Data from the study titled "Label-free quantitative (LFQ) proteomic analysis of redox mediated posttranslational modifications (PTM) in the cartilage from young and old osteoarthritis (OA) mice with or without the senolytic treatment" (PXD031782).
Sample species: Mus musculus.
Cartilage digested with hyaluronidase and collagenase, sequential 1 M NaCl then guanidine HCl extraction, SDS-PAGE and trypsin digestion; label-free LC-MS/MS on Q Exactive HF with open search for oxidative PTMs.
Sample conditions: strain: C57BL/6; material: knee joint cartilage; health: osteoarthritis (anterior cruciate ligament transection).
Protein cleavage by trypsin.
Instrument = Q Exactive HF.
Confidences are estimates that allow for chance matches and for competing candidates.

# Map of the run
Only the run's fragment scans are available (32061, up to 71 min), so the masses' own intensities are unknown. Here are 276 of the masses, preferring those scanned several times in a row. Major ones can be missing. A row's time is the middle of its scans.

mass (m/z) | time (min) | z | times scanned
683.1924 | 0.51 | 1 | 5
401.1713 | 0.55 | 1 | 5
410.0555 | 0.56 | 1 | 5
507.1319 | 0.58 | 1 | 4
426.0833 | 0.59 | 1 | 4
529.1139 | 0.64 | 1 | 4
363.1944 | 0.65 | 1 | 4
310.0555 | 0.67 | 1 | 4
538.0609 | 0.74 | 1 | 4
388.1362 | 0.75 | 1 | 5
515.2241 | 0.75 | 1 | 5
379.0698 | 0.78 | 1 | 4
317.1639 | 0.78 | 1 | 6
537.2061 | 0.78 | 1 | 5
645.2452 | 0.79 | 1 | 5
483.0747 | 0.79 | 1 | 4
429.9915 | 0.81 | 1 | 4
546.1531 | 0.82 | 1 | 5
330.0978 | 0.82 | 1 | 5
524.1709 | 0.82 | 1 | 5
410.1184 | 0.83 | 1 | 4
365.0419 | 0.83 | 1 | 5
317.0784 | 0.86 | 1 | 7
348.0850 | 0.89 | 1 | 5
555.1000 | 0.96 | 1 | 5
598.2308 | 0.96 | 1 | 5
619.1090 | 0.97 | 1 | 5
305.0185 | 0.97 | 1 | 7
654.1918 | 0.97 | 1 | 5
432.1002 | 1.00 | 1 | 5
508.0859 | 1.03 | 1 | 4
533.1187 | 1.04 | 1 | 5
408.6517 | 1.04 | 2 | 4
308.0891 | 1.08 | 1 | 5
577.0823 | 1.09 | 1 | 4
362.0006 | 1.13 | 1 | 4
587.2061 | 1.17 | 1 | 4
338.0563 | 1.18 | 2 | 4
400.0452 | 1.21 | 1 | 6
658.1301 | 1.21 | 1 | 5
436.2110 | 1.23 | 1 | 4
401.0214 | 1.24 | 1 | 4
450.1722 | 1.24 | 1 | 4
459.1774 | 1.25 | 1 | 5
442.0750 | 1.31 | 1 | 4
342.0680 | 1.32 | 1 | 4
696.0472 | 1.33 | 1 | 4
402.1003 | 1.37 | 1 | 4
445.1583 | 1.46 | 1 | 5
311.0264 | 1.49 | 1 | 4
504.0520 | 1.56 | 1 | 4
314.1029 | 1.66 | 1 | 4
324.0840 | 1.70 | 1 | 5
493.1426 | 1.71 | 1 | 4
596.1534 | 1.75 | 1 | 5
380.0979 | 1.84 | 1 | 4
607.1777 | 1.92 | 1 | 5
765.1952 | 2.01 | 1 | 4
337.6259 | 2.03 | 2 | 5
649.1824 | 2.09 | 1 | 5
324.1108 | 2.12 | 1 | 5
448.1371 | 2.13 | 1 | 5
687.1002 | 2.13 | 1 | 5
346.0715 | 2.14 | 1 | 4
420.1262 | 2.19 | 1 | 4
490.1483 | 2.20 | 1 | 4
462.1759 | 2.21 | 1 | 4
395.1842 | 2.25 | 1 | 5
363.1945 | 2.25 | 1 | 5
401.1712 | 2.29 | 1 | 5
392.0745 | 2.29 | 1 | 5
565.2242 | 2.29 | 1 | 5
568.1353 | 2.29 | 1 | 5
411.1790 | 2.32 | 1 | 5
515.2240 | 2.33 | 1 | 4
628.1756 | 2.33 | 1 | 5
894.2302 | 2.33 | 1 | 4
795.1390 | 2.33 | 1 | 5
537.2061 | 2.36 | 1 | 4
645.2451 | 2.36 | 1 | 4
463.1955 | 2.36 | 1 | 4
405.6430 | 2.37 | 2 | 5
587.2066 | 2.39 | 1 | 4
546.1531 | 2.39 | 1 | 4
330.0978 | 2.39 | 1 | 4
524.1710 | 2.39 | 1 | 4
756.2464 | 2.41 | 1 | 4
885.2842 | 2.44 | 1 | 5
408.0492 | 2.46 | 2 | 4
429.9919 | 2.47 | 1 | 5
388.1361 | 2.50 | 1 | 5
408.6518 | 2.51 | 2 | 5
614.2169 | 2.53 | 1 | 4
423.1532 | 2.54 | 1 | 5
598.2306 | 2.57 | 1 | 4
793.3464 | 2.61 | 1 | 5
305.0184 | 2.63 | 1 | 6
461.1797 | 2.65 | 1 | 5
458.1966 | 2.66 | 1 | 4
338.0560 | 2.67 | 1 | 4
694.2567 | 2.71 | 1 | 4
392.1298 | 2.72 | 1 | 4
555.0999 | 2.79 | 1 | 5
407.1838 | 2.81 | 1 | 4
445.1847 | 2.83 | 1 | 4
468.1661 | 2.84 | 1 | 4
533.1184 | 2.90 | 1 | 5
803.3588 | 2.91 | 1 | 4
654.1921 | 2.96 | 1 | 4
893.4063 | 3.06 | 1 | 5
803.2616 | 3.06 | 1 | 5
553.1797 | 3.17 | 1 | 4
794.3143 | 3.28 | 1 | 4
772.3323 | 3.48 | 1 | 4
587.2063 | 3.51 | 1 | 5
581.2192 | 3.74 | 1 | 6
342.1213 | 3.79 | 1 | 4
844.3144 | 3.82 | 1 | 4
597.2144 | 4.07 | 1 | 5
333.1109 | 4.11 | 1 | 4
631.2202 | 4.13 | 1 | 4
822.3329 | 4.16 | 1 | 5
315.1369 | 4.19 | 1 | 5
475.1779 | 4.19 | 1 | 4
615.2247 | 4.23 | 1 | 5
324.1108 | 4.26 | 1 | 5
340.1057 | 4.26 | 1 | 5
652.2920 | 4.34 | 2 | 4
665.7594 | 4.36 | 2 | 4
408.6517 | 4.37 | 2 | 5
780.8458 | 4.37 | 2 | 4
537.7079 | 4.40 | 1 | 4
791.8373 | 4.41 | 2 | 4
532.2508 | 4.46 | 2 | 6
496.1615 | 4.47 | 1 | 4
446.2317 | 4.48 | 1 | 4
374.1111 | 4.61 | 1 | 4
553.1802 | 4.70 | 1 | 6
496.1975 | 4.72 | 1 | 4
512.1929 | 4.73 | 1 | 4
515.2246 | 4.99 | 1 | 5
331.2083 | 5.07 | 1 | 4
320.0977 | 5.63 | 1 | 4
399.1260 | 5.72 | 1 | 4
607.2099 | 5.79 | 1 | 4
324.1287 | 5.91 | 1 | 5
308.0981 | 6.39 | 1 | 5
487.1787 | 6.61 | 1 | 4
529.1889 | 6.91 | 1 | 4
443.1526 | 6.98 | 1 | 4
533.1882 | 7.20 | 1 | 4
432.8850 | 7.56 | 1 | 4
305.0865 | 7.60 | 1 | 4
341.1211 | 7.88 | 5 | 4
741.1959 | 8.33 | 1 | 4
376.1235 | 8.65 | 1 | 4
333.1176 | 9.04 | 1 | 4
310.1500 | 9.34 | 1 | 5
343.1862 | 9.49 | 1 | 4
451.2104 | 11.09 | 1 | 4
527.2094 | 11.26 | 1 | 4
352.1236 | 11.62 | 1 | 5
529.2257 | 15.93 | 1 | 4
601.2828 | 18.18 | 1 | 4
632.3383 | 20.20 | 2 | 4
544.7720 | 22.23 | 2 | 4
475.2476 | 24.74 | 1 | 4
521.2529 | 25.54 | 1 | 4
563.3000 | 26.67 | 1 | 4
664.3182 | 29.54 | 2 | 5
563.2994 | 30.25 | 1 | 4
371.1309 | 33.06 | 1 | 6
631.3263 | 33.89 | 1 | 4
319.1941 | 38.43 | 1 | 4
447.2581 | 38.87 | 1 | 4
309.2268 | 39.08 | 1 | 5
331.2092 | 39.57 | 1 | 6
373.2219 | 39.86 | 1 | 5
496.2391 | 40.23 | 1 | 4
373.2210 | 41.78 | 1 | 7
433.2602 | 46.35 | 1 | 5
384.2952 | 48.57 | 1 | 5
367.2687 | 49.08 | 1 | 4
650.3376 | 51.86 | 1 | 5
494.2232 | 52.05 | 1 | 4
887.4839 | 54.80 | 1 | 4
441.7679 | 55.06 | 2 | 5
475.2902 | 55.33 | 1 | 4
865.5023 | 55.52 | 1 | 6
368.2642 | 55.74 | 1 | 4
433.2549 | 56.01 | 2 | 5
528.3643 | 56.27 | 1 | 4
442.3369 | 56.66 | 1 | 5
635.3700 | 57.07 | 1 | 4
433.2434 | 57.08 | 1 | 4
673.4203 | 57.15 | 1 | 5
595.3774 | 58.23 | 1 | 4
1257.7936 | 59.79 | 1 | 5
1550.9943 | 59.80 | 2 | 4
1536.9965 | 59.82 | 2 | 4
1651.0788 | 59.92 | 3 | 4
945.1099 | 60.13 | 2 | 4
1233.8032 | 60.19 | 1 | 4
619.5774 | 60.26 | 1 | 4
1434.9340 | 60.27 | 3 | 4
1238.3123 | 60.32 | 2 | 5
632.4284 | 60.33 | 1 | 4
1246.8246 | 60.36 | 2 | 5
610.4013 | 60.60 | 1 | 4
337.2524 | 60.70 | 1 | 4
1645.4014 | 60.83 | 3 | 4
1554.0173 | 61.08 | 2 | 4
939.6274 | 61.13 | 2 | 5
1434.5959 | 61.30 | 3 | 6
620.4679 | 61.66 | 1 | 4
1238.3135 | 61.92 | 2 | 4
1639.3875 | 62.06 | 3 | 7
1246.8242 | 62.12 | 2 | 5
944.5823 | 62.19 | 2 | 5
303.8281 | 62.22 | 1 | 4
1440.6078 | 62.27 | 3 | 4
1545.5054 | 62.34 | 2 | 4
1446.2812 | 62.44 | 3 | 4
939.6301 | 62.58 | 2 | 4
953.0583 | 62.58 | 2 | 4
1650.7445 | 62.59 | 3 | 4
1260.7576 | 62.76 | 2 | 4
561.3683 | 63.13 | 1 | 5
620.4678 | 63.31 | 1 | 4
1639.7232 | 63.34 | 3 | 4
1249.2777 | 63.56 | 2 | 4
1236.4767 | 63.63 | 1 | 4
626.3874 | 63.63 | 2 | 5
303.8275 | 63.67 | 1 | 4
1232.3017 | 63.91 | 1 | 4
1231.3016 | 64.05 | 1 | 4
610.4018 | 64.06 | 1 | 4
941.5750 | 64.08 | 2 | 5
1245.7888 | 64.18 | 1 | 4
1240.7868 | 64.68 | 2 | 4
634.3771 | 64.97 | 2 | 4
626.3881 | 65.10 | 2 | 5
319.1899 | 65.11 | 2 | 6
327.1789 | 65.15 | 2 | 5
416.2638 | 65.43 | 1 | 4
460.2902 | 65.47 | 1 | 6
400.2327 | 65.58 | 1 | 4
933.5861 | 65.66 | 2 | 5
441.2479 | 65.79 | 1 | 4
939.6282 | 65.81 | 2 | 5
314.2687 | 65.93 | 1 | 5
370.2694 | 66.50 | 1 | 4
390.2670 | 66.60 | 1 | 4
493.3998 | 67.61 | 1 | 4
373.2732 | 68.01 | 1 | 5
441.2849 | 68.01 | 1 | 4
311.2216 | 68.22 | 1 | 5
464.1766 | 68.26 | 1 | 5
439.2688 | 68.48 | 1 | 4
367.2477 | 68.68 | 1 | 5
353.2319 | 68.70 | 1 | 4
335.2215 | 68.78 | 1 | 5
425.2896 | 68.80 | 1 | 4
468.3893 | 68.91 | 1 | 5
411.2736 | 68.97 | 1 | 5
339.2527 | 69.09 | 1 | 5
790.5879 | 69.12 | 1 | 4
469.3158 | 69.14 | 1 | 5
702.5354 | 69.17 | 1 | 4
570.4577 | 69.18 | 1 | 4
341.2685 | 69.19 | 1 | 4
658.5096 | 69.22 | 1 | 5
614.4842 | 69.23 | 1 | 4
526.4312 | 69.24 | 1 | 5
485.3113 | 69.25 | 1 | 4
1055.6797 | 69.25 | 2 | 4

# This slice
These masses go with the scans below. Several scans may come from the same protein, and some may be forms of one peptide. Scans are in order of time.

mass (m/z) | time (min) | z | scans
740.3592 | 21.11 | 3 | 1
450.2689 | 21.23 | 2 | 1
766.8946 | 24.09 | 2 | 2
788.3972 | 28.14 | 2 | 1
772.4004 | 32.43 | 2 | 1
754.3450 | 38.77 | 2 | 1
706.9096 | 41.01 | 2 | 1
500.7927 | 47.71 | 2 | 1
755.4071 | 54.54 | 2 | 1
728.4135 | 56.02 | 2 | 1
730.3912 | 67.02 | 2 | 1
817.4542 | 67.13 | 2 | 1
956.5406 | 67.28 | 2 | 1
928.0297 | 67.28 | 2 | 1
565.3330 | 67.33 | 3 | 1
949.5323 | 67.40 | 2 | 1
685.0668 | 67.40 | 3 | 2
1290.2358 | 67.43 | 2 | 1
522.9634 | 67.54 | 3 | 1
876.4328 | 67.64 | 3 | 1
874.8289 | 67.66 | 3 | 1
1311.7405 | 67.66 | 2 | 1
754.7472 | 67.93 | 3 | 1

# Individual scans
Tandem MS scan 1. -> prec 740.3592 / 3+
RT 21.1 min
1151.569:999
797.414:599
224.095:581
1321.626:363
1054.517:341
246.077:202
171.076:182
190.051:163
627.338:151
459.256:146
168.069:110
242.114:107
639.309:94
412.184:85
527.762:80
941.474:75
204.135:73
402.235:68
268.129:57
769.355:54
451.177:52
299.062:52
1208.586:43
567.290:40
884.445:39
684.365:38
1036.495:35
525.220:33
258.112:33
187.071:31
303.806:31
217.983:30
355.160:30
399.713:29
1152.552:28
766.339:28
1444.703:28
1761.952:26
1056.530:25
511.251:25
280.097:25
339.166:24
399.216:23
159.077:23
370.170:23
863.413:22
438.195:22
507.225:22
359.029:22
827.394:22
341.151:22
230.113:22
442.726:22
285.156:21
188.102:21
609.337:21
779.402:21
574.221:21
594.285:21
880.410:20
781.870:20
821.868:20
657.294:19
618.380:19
Fragment ions:
- y2 +GK, 204.135
- y4 +PT, 402.235
- y5 +G, 459.256
- y7 +PA, 627.338
- y8 +G, 684.365
- y9 +P[+15.9949], 797.414
- y9(2+), 399.216
- y10 +S, 884.445
- y10(2+), 442.726
- y11 +G, 941.474
- y12 +P[+15.9949], 1054.517
- y12(2+), 527.762
- y13 +P, 1151.569
- y14 +G, 1208.586
- y15 +P[+15.9949], 1321.626
- y18(2+) +P[+15.9949]GA, 781.870
- b2 +GE, 187.071
- b10, 827.394
- y7-H2O, 609.337
- y9-H2O, 779.402
- y12-H2O, 1036.495
- y13-H2O(2+), 567.290
- b6-H2O, 511.251
- b8-H2O, 639.309
- b11-H2O, 880.410
- a2, 159.077
- int. P[+15.9949]G, 171.076
- int. TGA, 230.113
- int. GAP[+15.9949], 242.114
- int. P[+15.9949]GP, 268.129
- int. AP[+15.9949]GP, 339.166
- int. P[+15.9949]GAP[+15.9949], 355.160
- int. P[+15.9949]GAP[+15.9949]G, 412.184
- int. P[+15.9949]GPP[+15.9949]G, 438.195
Sequence: GETGALGAP[+15.9949]GAP[+15.9949]GPP[+15.9949]GSP[+15.9949]GPAGPTGK
P(correct): 75%
Alternative assignments: something else - 25%

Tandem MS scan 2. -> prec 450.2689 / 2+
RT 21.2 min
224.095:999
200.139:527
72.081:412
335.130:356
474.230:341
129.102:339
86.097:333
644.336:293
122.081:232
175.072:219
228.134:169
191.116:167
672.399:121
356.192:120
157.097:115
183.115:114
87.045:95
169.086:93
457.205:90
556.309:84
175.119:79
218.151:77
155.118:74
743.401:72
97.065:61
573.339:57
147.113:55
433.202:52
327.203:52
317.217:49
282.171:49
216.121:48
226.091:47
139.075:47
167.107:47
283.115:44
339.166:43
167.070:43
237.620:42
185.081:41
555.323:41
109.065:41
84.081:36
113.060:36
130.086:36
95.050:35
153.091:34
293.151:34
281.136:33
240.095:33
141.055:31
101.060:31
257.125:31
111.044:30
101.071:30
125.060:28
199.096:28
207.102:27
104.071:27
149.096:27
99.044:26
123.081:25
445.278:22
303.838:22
Fragment ions:
- y1 +K, 147.113
- y3 +GL, 317.217
- y4 +Q, 445.278
- y5 +Q, 573.339
- y6 +V, 672.399
- b2 +[+43.0058]-AL, 228.134
- b3 +V, 327.203
- y1-H2O, 129.102
- y1-NH3, 130.086
- y5-NH3, 556.309
- a2, 200.139
- int. VQQ, 356.192
- Imm-V, 72.081
- Imm-K-NH3, 84.081
- Imm-L/I, 86.097
- Imm-Q, 101.071
Sequence: [+43.0058]-ALVQQGLK
P(correct): 70%
Alternative assignments: something else - 30%

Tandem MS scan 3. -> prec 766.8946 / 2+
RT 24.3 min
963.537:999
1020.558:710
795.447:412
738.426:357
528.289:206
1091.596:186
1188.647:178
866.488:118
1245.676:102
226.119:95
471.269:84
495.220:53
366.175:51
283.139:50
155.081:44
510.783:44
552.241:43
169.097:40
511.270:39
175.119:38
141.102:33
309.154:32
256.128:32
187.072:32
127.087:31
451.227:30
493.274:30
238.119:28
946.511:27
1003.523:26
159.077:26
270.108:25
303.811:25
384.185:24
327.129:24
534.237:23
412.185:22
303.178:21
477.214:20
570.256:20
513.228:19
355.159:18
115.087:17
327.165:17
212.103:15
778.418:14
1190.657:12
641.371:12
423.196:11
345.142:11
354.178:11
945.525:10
Fragment ions:
- y1 +R, 175.119
- y3 +GA, 303.178
- y5 +PA, 471.269
- y6 +G, 528.289
- y7 +I, 641.371
- y8 +P, 738.426
- y9 +G, 795.447
- y10 +A, 866.488
- y11 +P, 963.537
- y12 +G, 1020.558
- y12(2+), 510.783
- y13 +A, 1091.596
- y14 +P, 1188.647
- y15 +G, 1245.676
- b2 +GE, 187.072
- b4 +TG, 345.142
- b6 +PA, 513.228
- b7 +G, 570.256
- y9-NH3, 778.418
- y11-NH3, 946.511
- y12-NH3, 1003.523
- b3-H2O, 270.108
- b4-H2O, 327.129
- b6-H2O, 495.220
- b7-H2O, 552.241
- a2, 159.077
- int. GP-CO, 127.087
- int. PA-CO, 141.102
- int. GP, 155.081
- int. PA, 169.097
- int. GPA, 226.119
- int. TGP-H2O, 238.119
- int. TGP, 256.128
- int. GPAG, 283.139
- int. TGPA, 327.165
- int. PAGPAG, 451.227
- int. PAGPIG, 493.274
Sequence: GETGPAGPAGPIGPAGAR
P(correct): 99%

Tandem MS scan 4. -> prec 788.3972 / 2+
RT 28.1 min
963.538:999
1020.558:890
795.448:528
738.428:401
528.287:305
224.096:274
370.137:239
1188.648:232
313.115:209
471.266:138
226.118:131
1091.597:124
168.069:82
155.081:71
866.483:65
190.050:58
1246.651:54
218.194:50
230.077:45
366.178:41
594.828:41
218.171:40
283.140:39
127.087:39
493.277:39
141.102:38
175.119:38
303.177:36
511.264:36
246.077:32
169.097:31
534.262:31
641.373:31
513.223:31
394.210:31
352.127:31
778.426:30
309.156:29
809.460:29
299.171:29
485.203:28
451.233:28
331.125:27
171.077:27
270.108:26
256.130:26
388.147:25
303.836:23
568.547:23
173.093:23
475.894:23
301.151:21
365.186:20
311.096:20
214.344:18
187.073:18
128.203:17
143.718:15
Compared with scan 3, the neutral mass is about 43.01 Da heavier. The peaks in common include scan 3's y7, y8, y9, y10, y11, y12, y13 and y14. Moved by the same mass: scan 3's b2 to 230.077, b4 to 388.147.
Fragment ions:
- y1 +R, 175.119
- y3 +GA, 303.177
- y5 +PA, 471.266
- y6 +G, 528.287
- y7 +I, 641.373
- y8 +P, 738.428
- y9 +G, 795.448
- y10 +A, 866.483
- y11 +P, 963.538
- y12 +G, 1020.558
- y13 +A, 1091.597
- y14 +P, 1188.648
- y14(2+), 594.828
- b2 +[+43.0058]-GE, 230.077
- b3 +T, 331.125
- b4 +G, 388.147
- b5 +P, 485.203
- y6-NH3, 511.264
- y9-NH3, 778.426
- b3-H2O, 313.115
- b4-H2O, 370.137
- int. GP-CO, 127.087
- int. PA-CO, 141.102
- int. GP, 155.081
- int. PA, 169.097
- int. GPA, 226.118
- int. TGP, 256.130
- int. GPAG, 283.140
- int. PAGPA, 394.210
- int. PAGPAG, 451.233
- int. PAGPIG, 493.277
Sequence: [+43.0058]-GETGPAGPAGPIGPAGAR
P(correct): 85%
Alternative assignments: something else - 15%

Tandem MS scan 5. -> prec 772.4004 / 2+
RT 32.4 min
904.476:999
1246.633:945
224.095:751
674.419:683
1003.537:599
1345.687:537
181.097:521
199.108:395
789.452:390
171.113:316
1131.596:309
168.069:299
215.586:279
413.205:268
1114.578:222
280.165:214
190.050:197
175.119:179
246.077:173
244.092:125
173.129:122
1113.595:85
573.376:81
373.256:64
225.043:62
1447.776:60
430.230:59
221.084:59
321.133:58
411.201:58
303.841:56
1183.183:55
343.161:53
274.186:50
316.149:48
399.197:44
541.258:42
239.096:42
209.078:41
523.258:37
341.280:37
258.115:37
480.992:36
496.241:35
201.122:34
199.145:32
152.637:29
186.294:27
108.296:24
Fragment ions:
- y1 +R, 175.119
- y2 +V, 274.186
- y3 +V, 373.256
- y5 +SI, 573.376
- y6 +T, 674.419
- y7 +D, 789.452
- y8 +D, 904.476
- y9 +V, 1003.537
- y10 +Q, 1131.596
- y11 +D, 1246.633
- y12 +V, 1345.687
- b2 +PT, 199.108
- b4 +VD, 413.205
- b5 +Q, 541.258
- y10-H2O, 1113.595
- y10-NH3, 1114.578
- b2-H2O, 181.097
- b3-H2O, 280.165
- b5-H2O, 523.258
- a2, 171.113
- int. TV-CO, 173.129
- int. VV, 199.145
- int. TV, 201.122
- int. DQ, 244.092
- int. TVD, 316.149
- int. VDQ, 343.161
Sequence: PTVDQVDDTSIVVR
P(correct): 99%

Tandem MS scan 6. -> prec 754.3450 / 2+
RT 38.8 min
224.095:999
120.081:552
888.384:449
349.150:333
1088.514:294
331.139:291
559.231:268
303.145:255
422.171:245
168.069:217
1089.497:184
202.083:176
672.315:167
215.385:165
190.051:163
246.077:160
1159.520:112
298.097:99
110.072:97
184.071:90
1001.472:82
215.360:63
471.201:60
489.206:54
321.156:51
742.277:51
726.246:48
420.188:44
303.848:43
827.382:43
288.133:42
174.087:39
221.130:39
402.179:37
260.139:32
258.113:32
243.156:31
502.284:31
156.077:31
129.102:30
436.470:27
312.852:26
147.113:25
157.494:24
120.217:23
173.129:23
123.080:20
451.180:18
Fragment ions:
- y1 +K, 147.113
- y3 +C[+57.0215]D, 422.171
- y4 +H, 559.231
- y5 +L, 672.315
- y7 +SE, 888.384
- y8 +L, 1001.472
- y9 +S, 1088.514
- b2 +[+43.0058]-GT, 202.083
- b3 +F, 349.150
- b4 +A, 420.188
- y1-H2O, 129.102
- b2-H2O, 184.071
- b3-H2O, 331.139
- b4-H2O, 402.179
- b5-H2O, 489.206
- a2, 174.087
- a3, 321.156
- int. HC[+57.0215], 298.097
- Imm-H, 110.072
- Imm-F, 120.081
Sequence: [+43.0058]-GTFASLSELHC[+57.0215]DK
P(correct): 80%
Alternative assignments: something else - 20%

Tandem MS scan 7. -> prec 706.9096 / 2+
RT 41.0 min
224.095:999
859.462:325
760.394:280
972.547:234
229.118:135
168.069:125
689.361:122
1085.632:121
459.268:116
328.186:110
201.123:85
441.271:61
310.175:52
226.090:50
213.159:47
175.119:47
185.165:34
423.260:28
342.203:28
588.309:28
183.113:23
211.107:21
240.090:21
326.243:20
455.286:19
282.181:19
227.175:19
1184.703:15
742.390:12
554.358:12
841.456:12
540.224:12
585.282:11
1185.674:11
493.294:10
Fragment ions:
- y1 +R, 175.119
- y4 +GQV, 459.268
- y5 +E, 588.309
- y6 +T, 689.361
- y7 +A, 760.394
- y8 +V, 859.462
- y9 +L, 972.547
- y10 +L, 1085.632
- y11 +V, 1184.703
- b2 +EV, 229.118
- b3 +V, 328.186
- b4 +L, 441.271
- b5 +L, 554.358
- y7-H2O, 742.390
- y8-H2O, 841.456
- b2-H2O, 211.107
- b3-H2O, 310.175
- b4-H2O, 423.260
- a2, 201.123
- int. VL-CO, 185.165
- int. VL, 213.159
- int. LL, 227.175
- int. VLL, 326.243
Sequence: EVVLLVATEGQVR
P(correct): 99%

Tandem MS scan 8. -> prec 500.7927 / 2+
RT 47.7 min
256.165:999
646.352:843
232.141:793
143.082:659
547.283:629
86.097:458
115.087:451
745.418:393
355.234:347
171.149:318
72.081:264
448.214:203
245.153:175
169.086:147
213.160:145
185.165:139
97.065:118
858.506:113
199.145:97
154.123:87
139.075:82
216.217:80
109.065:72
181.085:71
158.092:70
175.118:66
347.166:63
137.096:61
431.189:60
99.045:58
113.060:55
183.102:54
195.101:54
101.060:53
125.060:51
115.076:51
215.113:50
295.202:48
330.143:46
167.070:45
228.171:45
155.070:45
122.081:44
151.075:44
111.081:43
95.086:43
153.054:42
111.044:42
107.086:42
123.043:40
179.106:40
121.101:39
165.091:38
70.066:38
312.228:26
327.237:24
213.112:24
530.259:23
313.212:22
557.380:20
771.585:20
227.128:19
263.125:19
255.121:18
Fragment ions:
- y1 +R, 175.118
- y2 +G, 232.141
- y3 +D, 347.166
- y4 +T, 448.214
- y5 +V, 547.283
- y6 +V, 646.352
- y7 +V, 745.418
- y8 +L, 858.506
- b1 +[+43.0058]-V, 143.082
- b2 +L, 256.165
- b3 +V, 355.234
- y1-NH3, 158.092
- y2-NH3, 215.113
- y3-NH3, 330.143
- y4-NH3, 431.189
- y5-NH3, 530.259
- a1, 115.087
- a2, 228.171
- a3, 327.237
- int. VV-CO, 171.149
- int. LV-CO, 185.165
- int. VV, 199.145
- int. LV, 213.160
- int. LVV, 312.228
- Imm-V, 72.081
- Imm-L/I, 86.097
Sequence: [+43.0058]-VLVVVTDGR
P(correct): 90%

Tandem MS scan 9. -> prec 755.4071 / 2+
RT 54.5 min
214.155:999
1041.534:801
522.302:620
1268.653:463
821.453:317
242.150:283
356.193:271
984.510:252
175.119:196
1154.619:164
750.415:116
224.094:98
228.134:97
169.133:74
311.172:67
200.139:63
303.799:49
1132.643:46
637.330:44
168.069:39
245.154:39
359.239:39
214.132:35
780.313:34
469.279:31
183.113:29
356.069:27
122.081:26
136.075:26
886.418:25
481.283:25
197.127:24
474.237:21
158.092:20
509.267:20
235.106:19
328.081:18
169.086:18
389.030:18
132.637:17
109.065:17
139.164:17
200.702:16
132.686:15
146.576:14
Fragment ions:
- y1 +R, 175.119
- y3 +AL, 359.239
- y4 +Y, 522.302
- y5 +D, 637.330
- y6 +L, 750.415
- y7 +A, 821.453
- y8 +Y, 984.510
- y9 +G, 1041.534
- y10 +L, 1154.619
- y11 +N, 1268.653
- b2 +[+57.0215]-AL, 242.150
- b3 +N, 356.193
- b4 +L, 469.279
- y1-NH3, 158.092
- b5-NH3, 509.267
- a2, 214.155
- int. LN-CO, 200.139
- int. LN, 228.134
- int. YA, 235.106
- Imm-Y, 136.075
Sequence: [+57.0215]-ALNLGYALDYALR
P(correct): 60%
Alternative assignments: something else - 40%

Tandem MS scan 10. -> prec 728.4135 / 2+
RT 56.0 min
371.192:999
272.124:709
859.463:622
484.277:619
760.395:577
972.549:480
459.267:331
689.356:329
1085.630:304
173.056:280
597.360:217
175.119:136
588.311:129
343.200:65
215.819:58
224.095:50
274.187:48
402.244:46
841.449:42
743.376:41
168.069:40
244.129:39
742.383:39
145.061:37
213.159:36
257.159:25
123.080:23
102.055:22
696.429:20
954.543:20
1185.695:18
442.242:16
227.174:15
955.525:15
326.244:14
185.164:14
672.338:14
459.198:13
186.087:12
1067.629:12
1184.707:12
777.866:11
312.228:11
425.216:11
Against scan 7, the neutral mass is about 43.01 Da heavier. Recurring here: that scan's y4, y5, y6, y7, y8, y9, y10 and y11. Moved by the same mass: scan 7's b2 to 272.124, b3 to 371.192, b4 to 484.277, b5 to 597.360.
Fragment ions:
- y1 +R, 175.119
- y2 +V, 274.187
- y3 +Q, 402.244
- y4 +G, 459.267
- y5 +E, 588.311
- y6 +T, 689.356
- y7 +A, 760.395
- y8 +V, 859.463
- y9 +L, 972.549
- y10 +L, 1085.630
- y11 +V, 1184.707
- b1 +[+43.0058]-E, 173.056
- b2 +V, 272.124
- b3 +V, 371.192
- b4 +L, 484.277
- b5 +L, 597.360
- b6 +V, 696.429
- y2-NH3, 257.159
- y4-NH3, 442.242
- y6-NH3, 672.338
- y7-H2O, 742.383
- y8-H2O, 841.449
- y9-H2O, 954.543
- y9-NH3, 955.525
- y10-H2O, 1067.629
- a1, 145.061
- a2, 244.129
- a3, 343.200
- int. VL-CO, 185.164
- int. GQ, 186.087
- int. VL, 213.159
- int. LL, 227.174
- int. VVL, 312.228
- int. VLL, 326.244
- Imm-E, 102.055
Sequence: [+43.0058]-EVVLLVATEGQVR
P(correct): 90%

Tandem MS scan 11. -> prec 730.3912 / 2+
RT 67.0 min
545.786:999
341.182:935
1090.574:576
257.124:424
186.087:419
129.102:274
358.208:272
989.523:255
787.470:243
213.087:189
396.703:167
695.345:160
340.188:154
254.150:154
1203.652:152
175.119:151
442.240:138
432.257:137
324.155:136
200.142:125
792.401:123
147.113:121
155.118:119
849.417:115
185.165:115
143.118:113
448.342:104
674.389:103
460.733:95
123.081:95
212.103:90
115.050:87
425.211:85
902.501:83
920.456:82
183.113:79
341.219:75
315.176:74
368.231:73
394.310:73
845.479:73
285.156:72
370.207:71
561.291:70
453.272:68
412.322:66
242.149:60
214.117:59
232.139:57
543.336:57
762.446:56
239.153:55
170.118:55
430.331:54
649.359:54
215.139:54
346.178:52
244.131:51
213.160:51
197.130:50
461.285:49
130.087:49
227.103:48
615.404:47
Fragment ions:
- y1 +R, 175.119
- y2 +G, 232.139
- y4 +SL, 432.257
- y5 +E, 561.291
- y6 +L, 674.389
- y7 +L, 787.470
- y8 +D, 902.501
- y9 +S, 989.523
- y10 +T, 1090.574
- y10(2+), 545.786
- y11 +I, 1203.652
- b1 +[+43.0058]-A, 115.050
- b2 +A, 186.087
- b3 +A, 257.124
- b4 +I, 370.207
- int. IT-H2O, 197.130
- int. IT, 215.139
Sequence: [+43.0058]-AAAITSDLLESLGR
P(correct): 85%
Alternative assignments: something else - 15%

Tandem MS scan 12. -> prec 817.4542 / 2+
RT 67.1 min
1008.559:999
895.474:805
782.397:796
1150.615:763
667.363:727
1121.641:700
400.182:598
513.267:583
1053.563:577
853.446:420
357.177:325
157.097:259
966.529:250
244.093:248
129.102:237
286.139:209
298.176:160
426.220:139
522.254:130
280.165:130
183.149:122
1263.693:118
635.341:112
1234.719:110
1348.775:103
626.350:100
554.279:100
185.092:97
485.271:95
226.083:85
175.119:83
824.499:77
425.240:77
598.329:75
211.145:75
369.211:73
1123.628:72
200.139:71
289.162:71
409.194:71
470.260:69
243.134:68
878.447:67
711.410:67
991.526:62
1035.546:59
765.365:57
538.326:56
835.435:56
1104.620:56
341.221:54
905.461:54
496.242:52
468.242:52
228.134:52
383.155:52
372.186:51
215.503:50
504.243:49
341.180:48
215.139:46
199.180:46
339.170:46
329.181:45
Fragment ions:
- y1 +R, 175.119
- y2 +N, 289.162
- y3 +H, 426.220
- y4 +Q, 554.279
- y5 +L, 667.363
- y6 +D, 782.397
- y7 +L, 895.474
- y8 +L, 1008.559
- y9 +L, 1121.641
- y10 +L, 1234.719
- y11 +N, 1348.775
- b1 +[+43.0058]-L, 157.097
- b2 +E, 286.139
- b3 +N, 400.182
- b4 +L, 513.267
- b5 +L, 626.350
- y3-NH3, 409.194
- y6-NH3, 765.365
- y7-NH3, 878.447
- y8-NH3, 991.526
- y9-NH3, 1104.620
- b3-NH3, 383.155
- b4-NH3, 496.242
- a1, 129.102
- a3, 372.186
- a4, 485.271
- int. NL-CO, 200.139
- int. EN-H2O, 226.083
- int. NL, 228.134
- int. EN, 244.093
- int. NLL, 341.221
- int. ENL, 357.177
- int. ENLL, 470.260
Sequence: [+43.0058]-LENLLLLDLQHNR
P(correct): 90%

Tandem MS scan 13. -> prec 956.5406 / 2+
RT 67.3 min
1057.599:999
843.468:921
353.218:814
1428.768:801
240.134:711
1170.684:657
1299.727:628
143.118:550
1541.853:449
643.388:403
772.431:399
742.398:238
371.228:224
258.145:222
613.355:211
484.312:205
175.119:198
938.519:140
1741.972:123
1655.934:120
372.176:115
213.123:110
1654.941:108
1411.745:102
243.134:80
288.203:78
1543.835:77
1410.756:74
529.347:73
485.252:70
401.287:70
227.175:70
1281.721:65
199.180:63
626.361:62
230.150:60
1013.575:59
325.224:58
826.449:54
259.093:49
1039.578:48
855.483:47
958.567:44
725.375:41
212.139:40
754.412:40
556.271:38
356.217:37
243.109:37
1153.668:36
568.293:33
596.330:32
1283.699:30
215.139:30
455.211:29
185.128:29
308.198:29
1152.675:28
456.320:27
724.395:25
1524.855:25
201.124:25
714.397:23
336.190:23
Fragment ions:
- y1 +R, 175.119
- y2 +L, 288.203
- y3 +L, 401.287
- y4 +Q, 529.347
- y5 +N, 643.388
- y6 +E, 772.431
- y7 +A, 843.468
- y9 +TL, 1057.599
- y10 +L, 1170.684
- y11 +E, 1299.727
- y12 +E, 1428.768
- y13 +L, 1541.853
- y14 +L, 1654.941
- y15 +S, 1741.972
- b2 +[+57.0215]-LS, 258.145
- b3 +L, 371.228
- b4 +L, 484.312
- b5 +E, 613.355
- b6 +E, 742.398
- b7 +L, 855.483
- y5-NH3, 626.361
- y7-NH3, 826.449
- y10-H2O, 1152.675
- y11-H2O, 1281.721
- y12-H2O, 1410.756
- y12-NH3, 1411.745
- b2-H2O, 240.134
- b3-H2O, 353.218
- b8-H2O, 938.519
- a1, 143.118
- a2, 230.150
- a4, 456.320
- int. LA, 185.128
- int. LL-CO, 199.180
- int. SL, 201.124
- int. LT, 215.139
- int. LL, 227.175
- int. NQ, 243.109
- int. LE, 243.134
- int. EE, 259.093
- int. LLE, 356.217
- int. LEE, 372.176
- y10-H2O isotope, 1153.668
- y14 isotope, 1655.934
Sequence: [+57.0215]-LSLLEELTLAENQLLR
P(correct): 80%
Alternative assignments: something else - 20%

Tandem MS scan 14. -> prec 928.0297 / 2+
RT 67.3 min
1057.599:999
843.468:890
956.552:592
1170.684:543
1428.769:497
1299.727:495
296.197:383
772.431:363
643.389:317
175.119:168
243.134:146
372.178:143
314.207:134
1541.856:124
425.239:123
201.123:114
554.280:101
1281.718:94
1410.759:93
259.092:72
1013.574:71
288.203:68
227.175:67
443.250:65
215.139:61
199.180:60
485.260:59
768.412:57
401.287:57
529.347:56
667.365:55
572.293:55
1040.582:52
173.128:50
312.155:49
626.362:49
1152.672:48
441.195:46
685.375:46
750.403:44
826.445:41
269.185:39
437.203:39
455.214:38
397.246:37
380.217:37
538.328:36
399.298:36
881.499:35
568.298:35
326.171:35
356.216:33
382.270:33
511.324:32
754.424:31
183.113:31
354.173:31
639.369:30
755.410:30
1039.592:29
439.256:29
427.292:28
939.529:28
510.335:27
Fragment ions:
- y1 +R, 175.119
- y2 +L, 288.203
- y3 +L, 401.287
- y4 +Q, 529.347
- y5 +N, 643.389
- y6 +E, 772.431
- y7 +A, 843.468
- y8 +L, 956.552
- y9 +T, 1057.599
- y10 +L, 1170.684
- y11 +E, 1299.727
- y12 +E, 1428.769
- y13 +L, 1541.856
- b2 +LS, 201.123
- b3 +L, 314.207
- b4 +L, 427.292
- b6 +EE, 685.375
- y5-NH3, 626.362
- y6-H2O, 754.424
- y6-NH3, 755.410
- y7-NH3, 826.445
- y8-NH3, 939.529
- y9-H2O, 1039.592
- y9-NH3, 1040.582
- y10-H2O, 1152.672
- y11-H2O, 1281.718
- y12-H2O, 1410.759
- b2-H2O, 183.113
- b3-H2O, 296.197
- b5-H2O, 538.328
- b6-H2O, 667.365
- b8-H2O, 881.499
- a2, 173.128
- a4, 399.298
- int. LL-CO, 199.180
- int. LT, 215.139
- int. LL, 227.175
- int. LE, 243.134
- int. EE, 259.092
- int. LLE, 356.216
- int. LEE, 372.178
- int. SLLE, 443.250
- int. LLEE, 485.260
Sequence: LSLLEELTLAENQLLR
P(correct): 99%

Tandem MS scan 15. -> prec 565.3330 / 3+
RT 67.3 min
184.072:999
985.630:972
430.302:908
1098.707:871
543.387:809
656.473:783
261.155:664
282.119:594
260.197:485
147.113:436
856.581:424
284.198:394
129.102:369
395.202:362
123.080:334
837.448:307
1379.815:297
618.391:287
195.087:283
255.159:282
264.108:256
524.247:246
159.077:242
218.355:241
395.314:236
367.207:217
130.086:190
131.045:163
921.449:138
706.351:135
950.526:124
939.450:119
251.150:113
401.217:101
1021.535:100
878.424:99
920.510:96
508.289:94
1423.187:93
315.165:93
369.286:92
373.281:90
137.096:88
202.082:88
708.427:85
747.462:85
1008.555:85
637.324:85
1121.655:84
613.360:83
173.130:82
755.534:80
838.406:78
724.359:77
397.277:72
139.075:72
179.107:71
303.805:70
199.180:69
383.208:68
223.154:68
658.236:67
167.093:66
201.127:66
Fragment ions:
- y1 +K, 147.113
- y2 +L, 260.197
- y3 +L, 373.281
- y4 +G, 430.302
- y5 +L, 543.387
- y6 +I, 656.473
- y7 +V, 755.534
- y8 +T, 856.581
- y9 +E, 985.630
- y10 +L, 1098.707
- y11(2+) +H, 618.391
- y13 +SG, 1379.815
- b1 +[+43.0058]-S, 131.045
- b2 +A, 202.082
- b3 +L, 315.165
- b8, 838.406
- b9 +T, 939.450
- y1-H2O, 129.102
- y1-NH3, 130.086
- b2-H2O, 184.072
- b9-H2O, 921.449
- int. GH-CO, 167.093
- int. GH, 195.087
- int. HL-CO, 223.154
- int. HL, 251.150
- int. SGH-H2O, 264.108
- int. SGH, 282.119
- int. ILG, 284.198
- int. LSGH, 395.202
- int. ILGL, 397.277
Sequence: [+43.0058]-SALSGHLETVILGLLK
P(correct): 90%

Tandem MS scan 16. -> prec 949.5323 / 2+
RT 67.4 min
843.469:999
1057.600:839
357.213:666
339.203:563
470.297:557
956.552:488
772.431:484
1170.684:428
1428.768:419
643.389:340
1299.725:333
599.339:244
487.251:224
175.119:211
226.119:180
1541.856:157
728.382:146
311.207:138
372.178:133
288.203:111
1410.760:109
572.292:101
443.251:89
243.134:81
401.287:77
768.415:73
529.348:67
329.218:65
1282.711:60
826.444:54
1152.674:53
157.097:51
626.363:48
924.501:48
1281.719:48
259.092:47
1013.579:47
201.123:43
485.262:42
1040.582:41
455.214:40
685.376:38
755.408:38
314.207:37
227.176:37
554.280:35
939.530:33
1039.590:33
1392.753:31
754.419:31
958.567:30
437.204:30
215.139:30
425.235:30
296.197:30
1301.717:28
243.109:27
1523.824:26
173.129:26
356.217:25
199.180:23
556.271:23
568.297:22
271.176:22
Against scan 14, this peptide measures about 43.01 Da heavier. The peaks in common include that scan's y6, y7, y8, y9, y10, y11, y12 and y13. Shifted by that mass: that scan's b3 to 357.213, b4 to 470.297, b6 to 728.382.
Fragment ions:
- y1 +R, 175.119
- y2 +L, 288.203
- y3 +L, 401.287
- y4 +Q, 529.348
- y5 +N, 643.389
- y6 +E, 772.431
- y7 +A, 843.469
- y8 +L, 956.552
- y9 +T, 1057.600
- y10 +L, 1170.684
- y11 +E, 1299.725
- y12 +E, 1428.768
- y13 +L, 1541.856
- b1 +[+43.0058]-L, 157.097
- b3 +SL, 357.213
- b4 +L, 470.297
- b5 +E, 599.339
- b6 +E, 728.382
- y2-NH3, 271.176
- y5-NH3, 626.363
- y6-H2O, 754.419
- y6-NH3, 755.408
- y7-NH3, 826.444
- y8-NH3, 939.530
- y9-H2O, 1039.590
- y9-NH3, 1040.582
- y10-H2O, 1152.674
- y11-H2O, 1281.719
- y11-NH3, 1282.711
- y12-H2O, 1410.760
- b2-H2O, 226.119
- b3-H2O, 339.203
- b8-H2O, 924.501
- a3, 329.218
- int. SL-CO, 173.129
- int. LL-CO, 199.180
- int. SL, 201.123
- int. LT, 215.139
- int. LL, 227.176
- int. NQ, 243.109
- int. LE, 243.134
- int. EE, 259.092
- int. SLL-H2O, 296.197
- int. SLL, 314.207
- int. LLE, 356.217
- int. LEE, 372.178
- int. SLLE, 443.251
- int. LLEE, 485.262
Sequence: [+43.0058]-LSLLEELTLAENQLLR
P(correct): 90%

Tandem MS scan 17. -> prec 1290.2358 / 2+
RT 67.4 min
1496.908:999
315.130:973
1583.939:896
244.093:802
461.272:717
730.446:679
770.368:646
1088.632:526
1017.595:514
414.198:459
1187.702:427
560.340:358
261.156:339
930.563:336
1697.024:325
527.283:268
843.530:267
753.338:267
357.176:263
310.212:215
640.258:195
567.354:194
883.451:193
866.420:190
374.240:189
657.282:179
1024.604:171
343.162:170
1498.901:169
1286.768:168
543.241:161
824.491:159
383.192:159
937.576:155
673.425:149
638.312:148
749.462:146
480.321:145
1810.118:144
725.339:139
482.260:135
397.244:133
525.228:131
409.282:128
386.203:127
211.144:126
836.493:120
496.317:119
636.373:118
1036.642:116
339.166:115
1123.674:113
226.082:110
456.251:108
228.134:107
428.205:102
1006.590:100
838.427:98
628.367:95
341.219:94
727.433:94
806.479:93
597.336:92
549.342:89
Fragment ions:
- y3 +GGK, 261.156
- y4 +L, 374.240
- y5 +S, 461.272
- y6 +V, 560.340
- y7 +L, 673.425
- y8 +G, 730.446
- y9 +L, 843.530
- y10 +S, 930.563
- y11 +S, 1017.595
- y12 +A, 1088.632
- y13 +V, 1187.702
- y14 +V, 1286.768
- y16 +PL, 1496.908
- y17 +S, 1583.939
- y18 +L, 1697.024
- y19 +L, 1810.118
- b2 +DQ, 244.093
- b3 +A, 315.130
- b4 +V, 414.198
- b5 +E, 543.241
- b6 +N, 657.282
- b7 +I, 770.368
- b8 +L, 883.451
- b2-H2O, 226.082
- b5-H2O, 525.228
- b6-NH3, 640.258
- b7-NH3, 753.338
- b8-NH3, 866.420
- a4, 386.203
- int. PL, 211.144
- int. NI, 228.134
- int. PLV, 310.212
- int. ENI-H2O, 339.166
- int. NIL, 341.219
- int. VEN, 343.162
- int. ENI, 357.176
- int. SPLV, 397.244
- int. PLVV, 409.282
- int. PLVVA, 480.321
- int. PLVVAS, 567.354
Sequence: DQAVENILLSPLVVASSLGLVSLGGK
P(correct): 99%

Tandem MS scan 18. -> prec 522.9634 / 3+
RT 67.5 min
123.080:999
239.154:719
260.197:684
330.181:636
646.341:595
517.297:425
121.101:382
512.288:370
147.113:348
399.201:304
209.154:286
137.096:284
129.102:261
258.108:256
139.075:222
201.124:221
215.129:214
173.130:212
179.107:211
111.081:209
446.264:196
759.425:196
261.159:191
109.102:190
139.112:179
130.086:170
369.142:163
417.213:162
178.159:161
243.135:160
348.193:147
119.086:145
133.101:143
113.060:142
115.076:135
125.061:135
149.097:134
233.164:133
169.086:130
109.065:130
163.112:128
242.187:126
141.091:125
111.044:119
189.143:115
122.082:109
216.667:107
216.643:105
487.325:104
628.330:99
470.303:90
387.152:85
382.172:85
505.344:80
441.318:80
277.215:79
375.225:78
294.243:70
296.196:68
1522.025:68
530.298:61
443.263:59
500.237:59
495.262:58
Fragment ions:
- y1 +K, 147.113
- y2 +L, 260.197
- y3 +D, 375.225
- y4 +A, 446.264
- y5 +A, 517.297
- y6 +E, 646.341
- y7 +L, 759.425
- b3 +FSI, 348.193
- b4 +F, 495.262
- y1-H2O, 129.102
- y1-NH3, 130.086
- y2-H2O, 242.187
- y3-H2O(2+), 179.107
- y6-H2O, 628.330
- b3-H2O, 330.181
- int. AAD, 258.108
- int. EAAD, 387.152
Sequence: FSIFLSLLEAADLK
P(correct): 99%

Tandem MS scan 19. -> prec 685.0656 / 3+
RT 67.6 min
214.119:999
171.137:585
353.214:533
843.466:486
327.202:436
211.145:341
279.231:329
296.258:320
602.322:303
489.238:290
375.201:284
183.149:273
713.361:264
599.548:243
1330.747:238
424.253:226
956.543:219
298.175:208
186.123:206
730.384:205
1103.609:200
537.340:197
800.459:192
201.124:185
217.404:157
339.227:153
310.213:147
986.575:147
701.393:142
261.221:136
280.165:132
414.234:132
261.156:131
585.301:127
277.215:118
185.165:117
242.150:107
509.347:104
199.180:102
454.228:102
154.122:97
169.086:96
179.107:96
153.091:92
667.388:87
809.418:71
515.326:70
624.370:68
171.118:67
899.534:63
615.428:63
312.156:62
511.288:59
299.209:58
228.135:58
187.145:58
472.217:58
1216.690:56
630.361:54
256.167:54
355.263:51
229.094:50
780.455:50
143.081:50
Fragment ions:
- y2 +NK, 261.156
- y3 +N, 375.201
- y4 +N, 489.238
- y5 +L, 602.322
- y6 +Q, 730.384
- y7 +L, 843.466
- y8 +I, 956.543
- y9 +F, 1103.609
- y10 +L, 1216.690
- y11 +N, 1330.747
- b2 +[+43.0058]-GL, 214.119
- b3 +L, 327.202
- b4 +S, 414.234
- b5 +P, 511.288
- b6 +L, 624.370
- y4-NH3, 472.217
- y5-NH3, 585.301
- y6-NH3, 713.361
- a2, 186.123
- a3, 299.209
- int. PL-CO, 183.149
- int. LS, 201.124
- int. PL, 211.145
- int. NL, 228.135
- int. NN, 229.094
- int. LQ, 242.150
- int. LSP-H2O, 280.165
- int. LSP, 298.175
- int. PLV, 310.213
- int. PLVN, 424.253
- int. PLVNL, 537.340
Sequence: [+43.0058]-GLLSPLVNLFILQLNNNK
P(correct): 90%

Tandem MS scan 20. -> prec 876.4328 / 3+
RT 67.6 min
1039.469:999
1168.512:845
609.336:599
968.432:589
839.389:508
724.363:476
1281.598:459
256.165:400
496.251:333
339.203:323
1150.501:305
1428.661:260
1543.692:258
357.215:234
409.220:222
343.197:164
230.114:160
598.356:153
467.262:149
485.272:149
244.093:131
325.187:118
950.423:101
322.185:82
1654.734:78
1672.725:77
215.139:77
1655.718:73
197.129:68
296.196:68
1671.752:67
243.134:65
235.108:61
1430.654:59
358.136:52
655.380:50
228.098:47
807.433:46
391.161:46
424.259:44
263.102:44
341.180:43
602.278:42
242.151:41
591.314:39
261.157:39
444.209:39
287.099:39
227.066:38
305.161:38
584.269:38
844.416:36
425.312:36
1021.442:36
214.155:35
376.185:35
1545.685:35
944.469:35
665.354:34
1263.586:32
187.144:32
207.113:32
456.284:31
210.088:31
Fragment ions:
- y2 +FR, 322.185
- y3 +S, 409.220
- y4 +S, 496.251
- y5 +L, 609.336
- y6 +D, 724.363
- y7 +D, 839.389
- y8 +E, 968.432
- y9 +A, 1039.469
- y10 +E, 1168.512
- y11 +L, 1281.598
- y12 +F, 1428.661
- y13 +D, 1543.692
- y14 +Q, 1671.752
- b2 +[+43.0058]-VL, 256.165
- b3 +T, 357.215
- b4 +Q, 485.272
- b5 +I, 598.356
- b6 +G, 655.380
- y2-NH3, 305.161
- y8-H2O, 950.423
- y10-H2O, 1150.501
- y11-H2O, 1263.586
- y14-NH3, 1654.734
- b3-H2O, 339.203
- b4-H2O, 467.262
- int. LT-CO, 187.144
- int. LT-H2O, 197.129
- int. SF-CO, 207.113
- int. QI-CO, 214.155
- int. LT, 215.139
- int. TQ, 230.114
- int. SF, 235.108
- int. QI, 242.151
- int. LE, 243.134
- int. QD, 244.093
- int. FL, 261.157
- int. DF, 263.102
- int. LTQ-H2O, 325.187
- int. LTQ, 343.197
- int. DFL, 376.185
- int. QDF, 391.161
- int. SIQD, 444.209
- int. LTQI, 456.284
Sequence: [+43.0058]-VLTQIGTSIQDFLEAEDDLSSFR
P(correct): 90%

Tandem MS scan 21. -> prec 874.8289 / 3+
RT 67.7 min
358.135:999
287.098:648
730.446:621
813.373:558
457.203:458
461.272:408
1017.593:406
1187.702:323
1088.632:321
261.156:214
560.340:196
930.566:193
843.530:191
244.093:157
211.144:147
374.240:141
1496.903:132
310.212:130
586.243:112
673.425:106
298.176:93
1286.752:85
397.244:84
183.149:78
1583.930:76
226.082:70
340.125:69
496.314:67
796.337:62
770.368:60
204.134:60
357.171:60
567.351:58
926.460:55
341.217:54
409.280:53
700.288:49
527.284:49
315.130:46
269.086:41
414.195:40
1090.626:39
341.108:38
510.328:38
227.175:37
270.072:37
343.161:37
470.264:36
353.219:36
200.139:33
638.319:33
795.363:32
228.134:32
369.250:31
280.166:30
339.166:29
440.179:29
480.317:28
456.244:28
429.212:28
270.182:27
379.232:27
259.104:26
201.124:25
Against scan 17, this peptide measures about 43.01 Da heavier. Shared peaks include that scan's y8, y9, y10, y11, y12, y13, y16 and y17. Moved by the same mass: that scan's b2 to 287.098, b3 to 358.135, b4 to 457.203, b5 to 586.243, b6 to 700.288.
Fragment ions:
- y2 +GK, 204.134
- y3 +G, 261.156
- y4 +L, 374.240
- y5 +S, 461.272
- y6 +V, 560.340
- y7 +L, 673.425
- y8 +G, 730.446
- y9 +L, 843.530
- y10 +S, 930.566
- y11 +S, 1017.593
- y12 +A, 1088.632
- y13 +V, 1187.702
- y16 +PLV, 1496.903
- y17 +S, 1583.930
- b2 +[+43.0058]-DQ, 287.098
- b3 +A, 358.135
- b4 +V, 457.203
- b5 +E, 586.243
- b6 +N, 700.288
- b7 +I, 813.373
- b8 +L, 926.460
- b2-H2O, 269.086
- b2-NH3, 270.072
- b3-H2O, 340.125
- b3-NH3, 341.108
- b4-NH3, 440.179
- b7-H2O, 795.363
- a2, 259.104
- a4, 429.212
- int. PL-CO, 183.149
- int. NI-CO, 200.139
- int. LS, 201.124
- int. PL, 211.144
- int. EN-H2O, 226.082
- int. IL, 227.175
- int. NI, 228.134
- int. EN, 244.093
- int. VVA, 270.182
- int. LSP-H2O, 280.166
- int. LSP, 298.176
- int. PLV, 310.212
- int. NIL, 341.217
- int. VEN, 343.161
- int. SPLV, 397.244
- int. PLVV, 409.280
- int. AVEN, 414.195
- int. VENI, 456.244
- int. ENIL, 470.264
- int. PLVVA, 480.317
- int. PLVVAS, 567.351
Sequence: [+43.0058]-DQAVENILLSPLVVASSLGLVSLGGK
P(correct): 90%

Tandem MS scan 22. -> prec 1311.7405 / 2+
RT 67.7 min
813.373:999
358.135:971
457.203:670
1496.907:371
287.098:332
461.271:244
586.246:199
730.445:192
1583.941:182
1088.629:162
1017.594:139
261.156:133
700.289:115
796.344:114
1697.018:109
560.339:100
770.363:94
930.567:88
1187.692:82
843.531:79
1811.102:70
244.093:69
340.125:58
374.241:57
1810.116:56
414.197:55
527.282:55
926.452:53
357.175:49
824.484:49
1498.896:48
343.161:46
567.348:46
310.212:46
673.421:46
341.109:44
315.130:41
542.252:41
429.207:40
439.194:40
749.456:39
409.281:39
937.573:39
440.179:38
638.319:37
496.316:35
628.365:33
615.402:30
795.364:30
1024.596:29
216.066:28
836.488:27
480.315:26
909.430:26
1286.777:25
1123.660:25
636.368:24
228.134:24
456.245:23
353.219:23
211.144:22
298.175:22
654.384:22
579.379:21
The same neutral mass as scan 21, in a different charge state and at about the same time. Shared peaks include that scan's y8, y9, y10, y11, y12, y13, y16 and y17.
Fragment ions:
- y3 +GGK, 261.156
- y4 +L, 374.241
- y5 +S, 461.271
- y6 +V, 560.339
- y7 +L, 673.421
- y8 +G, 730.445
- y9 +L, 843.531
- y10 +S, 930.567
- y11 +S, 1017.594
- y12 +A, 1088.629
- y13 +V, 1187.692
- y14 +V, 1286.777
- y16 +PL, 1496.907
- y17 +S, 1583.941
- y18 +L, 1697.018
- y19 +L, 1810.116
- b2 +[+43.0058]-DQ, 287.098
- b3 +A, 358.135
- b4 +V, 457.203
- b5 +E, 586.246
- b6 +N, 700.289
- b7 +I, 813.373
- b8 +L, 926.452
- b3-H2O, 340.125
- b3-NH3, 341.109
- b4-H2O, 439.194
- b4-NH3, 440.179
- b7-H2O, 795.364
- b7-NH3, 796.344
- b8-NH3, 909.430
- a4, 429.207
- int. PL, 211.144
- int. NI, 228.134
- int. EN, 244.093
- int. LSP, 298.175
- int. PLV, 310.212
- int. VEN, 343.161
- int. ENI, 357.175
- int. PLVV, 409.281
- int. AVEN, 414.197
- int. VENI, 456.245
- int. PLVVA, 480.315
- int. PLVVAS, 567.348
Sequence: [+43.0058]-DQAVENILLSPLVVASSLGLVSLGGK
P(correct): 90%

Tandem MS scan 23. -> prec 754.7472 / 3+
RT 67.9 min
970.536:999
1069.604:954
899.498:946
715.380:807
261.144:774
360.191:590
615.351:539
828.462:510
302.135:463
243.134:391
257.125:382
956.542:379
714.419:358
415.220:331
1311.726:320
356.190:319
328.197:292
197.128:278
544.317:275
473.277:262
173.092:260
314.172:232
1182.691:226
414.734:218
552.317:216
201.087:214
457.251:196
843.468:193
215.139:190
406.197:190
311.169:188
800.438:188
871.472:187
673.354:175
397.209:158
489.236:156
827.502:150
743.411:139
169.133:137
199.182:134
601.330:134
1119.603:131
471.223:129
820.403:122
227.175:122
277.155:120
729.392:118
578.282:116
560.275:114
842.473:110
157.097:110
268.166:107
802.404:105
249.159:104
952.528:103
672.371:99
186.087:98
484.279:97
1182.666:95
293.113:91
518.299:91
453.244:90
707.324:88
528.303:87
Fragment ions:
- y2 +LE, 261.144
- b2 +VG, 157.097
- b5 +AGA, 356.190
- b6 +P, 453.244
- b7 +V, 552.317
- b8 +Y, 715.380
- b9 +L, 828.462
- b10 +A, 899.498
- b11 +A, 970.536
- b12 +V, 1069.604
- b13 +L, 1182.691
- b14 +E, 1311.726
- y2-H2O, 243.134
- b11-H2O, 952.528
- a5, 328.197
- int. PV-CO, 169.133
- int. TA, 173.092
- int. GAG, 186.087
- int. PV, 197.128
- int. IL-CO, 199.182
- int. AE, 201.087
- int. LT, 215.139
- int. IL, 227.175
- int. YL-CO, 249.159
- int. GAGA, 257.125
- int. APV, 268.166
- int. YL, 277.155
- int. EY, 293.113
- int. TAE, 302.135
- int. AEI, 314.172
- int. PVY, 360.191
- int. LEY, 406.197
- int. LTAE, 415.220
- int. PVYL, 473.277
- int. PVYLA, 544.317
- int. PVYLAA, 615.351
Sequence: VGAGAPVYLAAVLEYLTAEILE
P(correct): 99%

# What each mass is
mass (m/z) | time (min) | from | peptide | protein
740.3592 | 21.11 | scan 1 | GETGALGAP[+15.9949]GAP[+15.9949]GPP[+15.9949]GSP[+15.9949]GPAGPTGK (uncertain) | Col2a1, if the peptide is right
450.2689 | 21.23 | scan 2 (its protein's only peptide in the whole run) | [+43.0058]-ALVQQGLK (uncertain) | Dhrs11, if the peptide is right (rests on one peptide)
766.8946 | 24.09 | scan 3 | GETGPAGPAGPIGPAGAR | Col1a1
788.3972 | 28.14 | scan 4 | [+43.0058]-GETGPAGPAGPIGPAGAR | Col1a1
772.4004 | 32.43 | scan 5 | PTVDQVDDTSIVVR | Fn1
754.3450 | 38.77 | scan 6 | [+43.0058]-GTFASLSELHC[+57.0215]DK (uncertain) | Hbb-b1 (or a close relative), if the peptide is right
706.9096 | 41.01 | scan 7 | EVVLLVATEGQVR | Acan
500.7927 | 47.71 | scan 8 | [+43.0058]-VLVVVTDGR | Col12a1
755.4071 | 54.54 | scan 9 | [+57.0215]-ALNLGYALDYALR (uncertain) | Col6a3, if the peptide is right
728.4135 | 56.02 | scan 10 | [+43.0058]-EVVLLVATEGQVR | Acan
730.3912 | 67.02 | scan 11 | [+43.0058]-AAAITSDLLESLGR | Postn
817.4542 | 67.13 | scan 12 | [+43.0058]-LENLLLLDLQHNR | Prelp
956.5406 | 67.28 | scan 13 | [+57.0215]-LSLLEELTLAENQLLR (uncertain) | Ogn, if the peptide is right
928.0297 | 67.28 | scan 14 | LSLLEELTLAENQLLR | Ogn
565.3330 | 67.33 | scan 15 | [+43.0058]-SALSGHLETVILGLLK | Anxa2
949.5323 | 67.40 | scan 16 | [+43.0058]-LSLLEELTLAENQLLR | Ogn
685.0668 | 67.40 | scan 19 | [+43.0058]-GLLSPLVNLFILQLNNNK | Chad
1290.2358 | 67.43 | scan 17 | DQAVENILLSPLVVASSLGLVSLGGK | Serpinh1
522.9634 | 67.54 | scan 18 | FSIFLSLLEAADLK | Postn
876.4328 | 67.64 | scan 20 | [+43.0058]-VLTQIGTSIQDFLEAEDDLSSFR | Postn
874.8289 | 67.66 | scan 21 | [+43.0058]-DQAVENILLSPLVVASSLGLVSLGGK | Serpinh1
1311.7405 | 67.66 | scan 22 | [+43.0058]-DQAVENILLSPLVVASSLGLVSLGGK | Serpinh1
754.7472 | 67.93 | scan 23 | VGAGAPVYLAAVLEYLTAEILE | H2ac4 (or a close relative)

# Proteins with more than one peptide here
- Scans 11, 18 and 20: 3 peptides of Periostin (Postn, Q62009). These scans cover residues 231-267 and 511-524 of its 838 residues.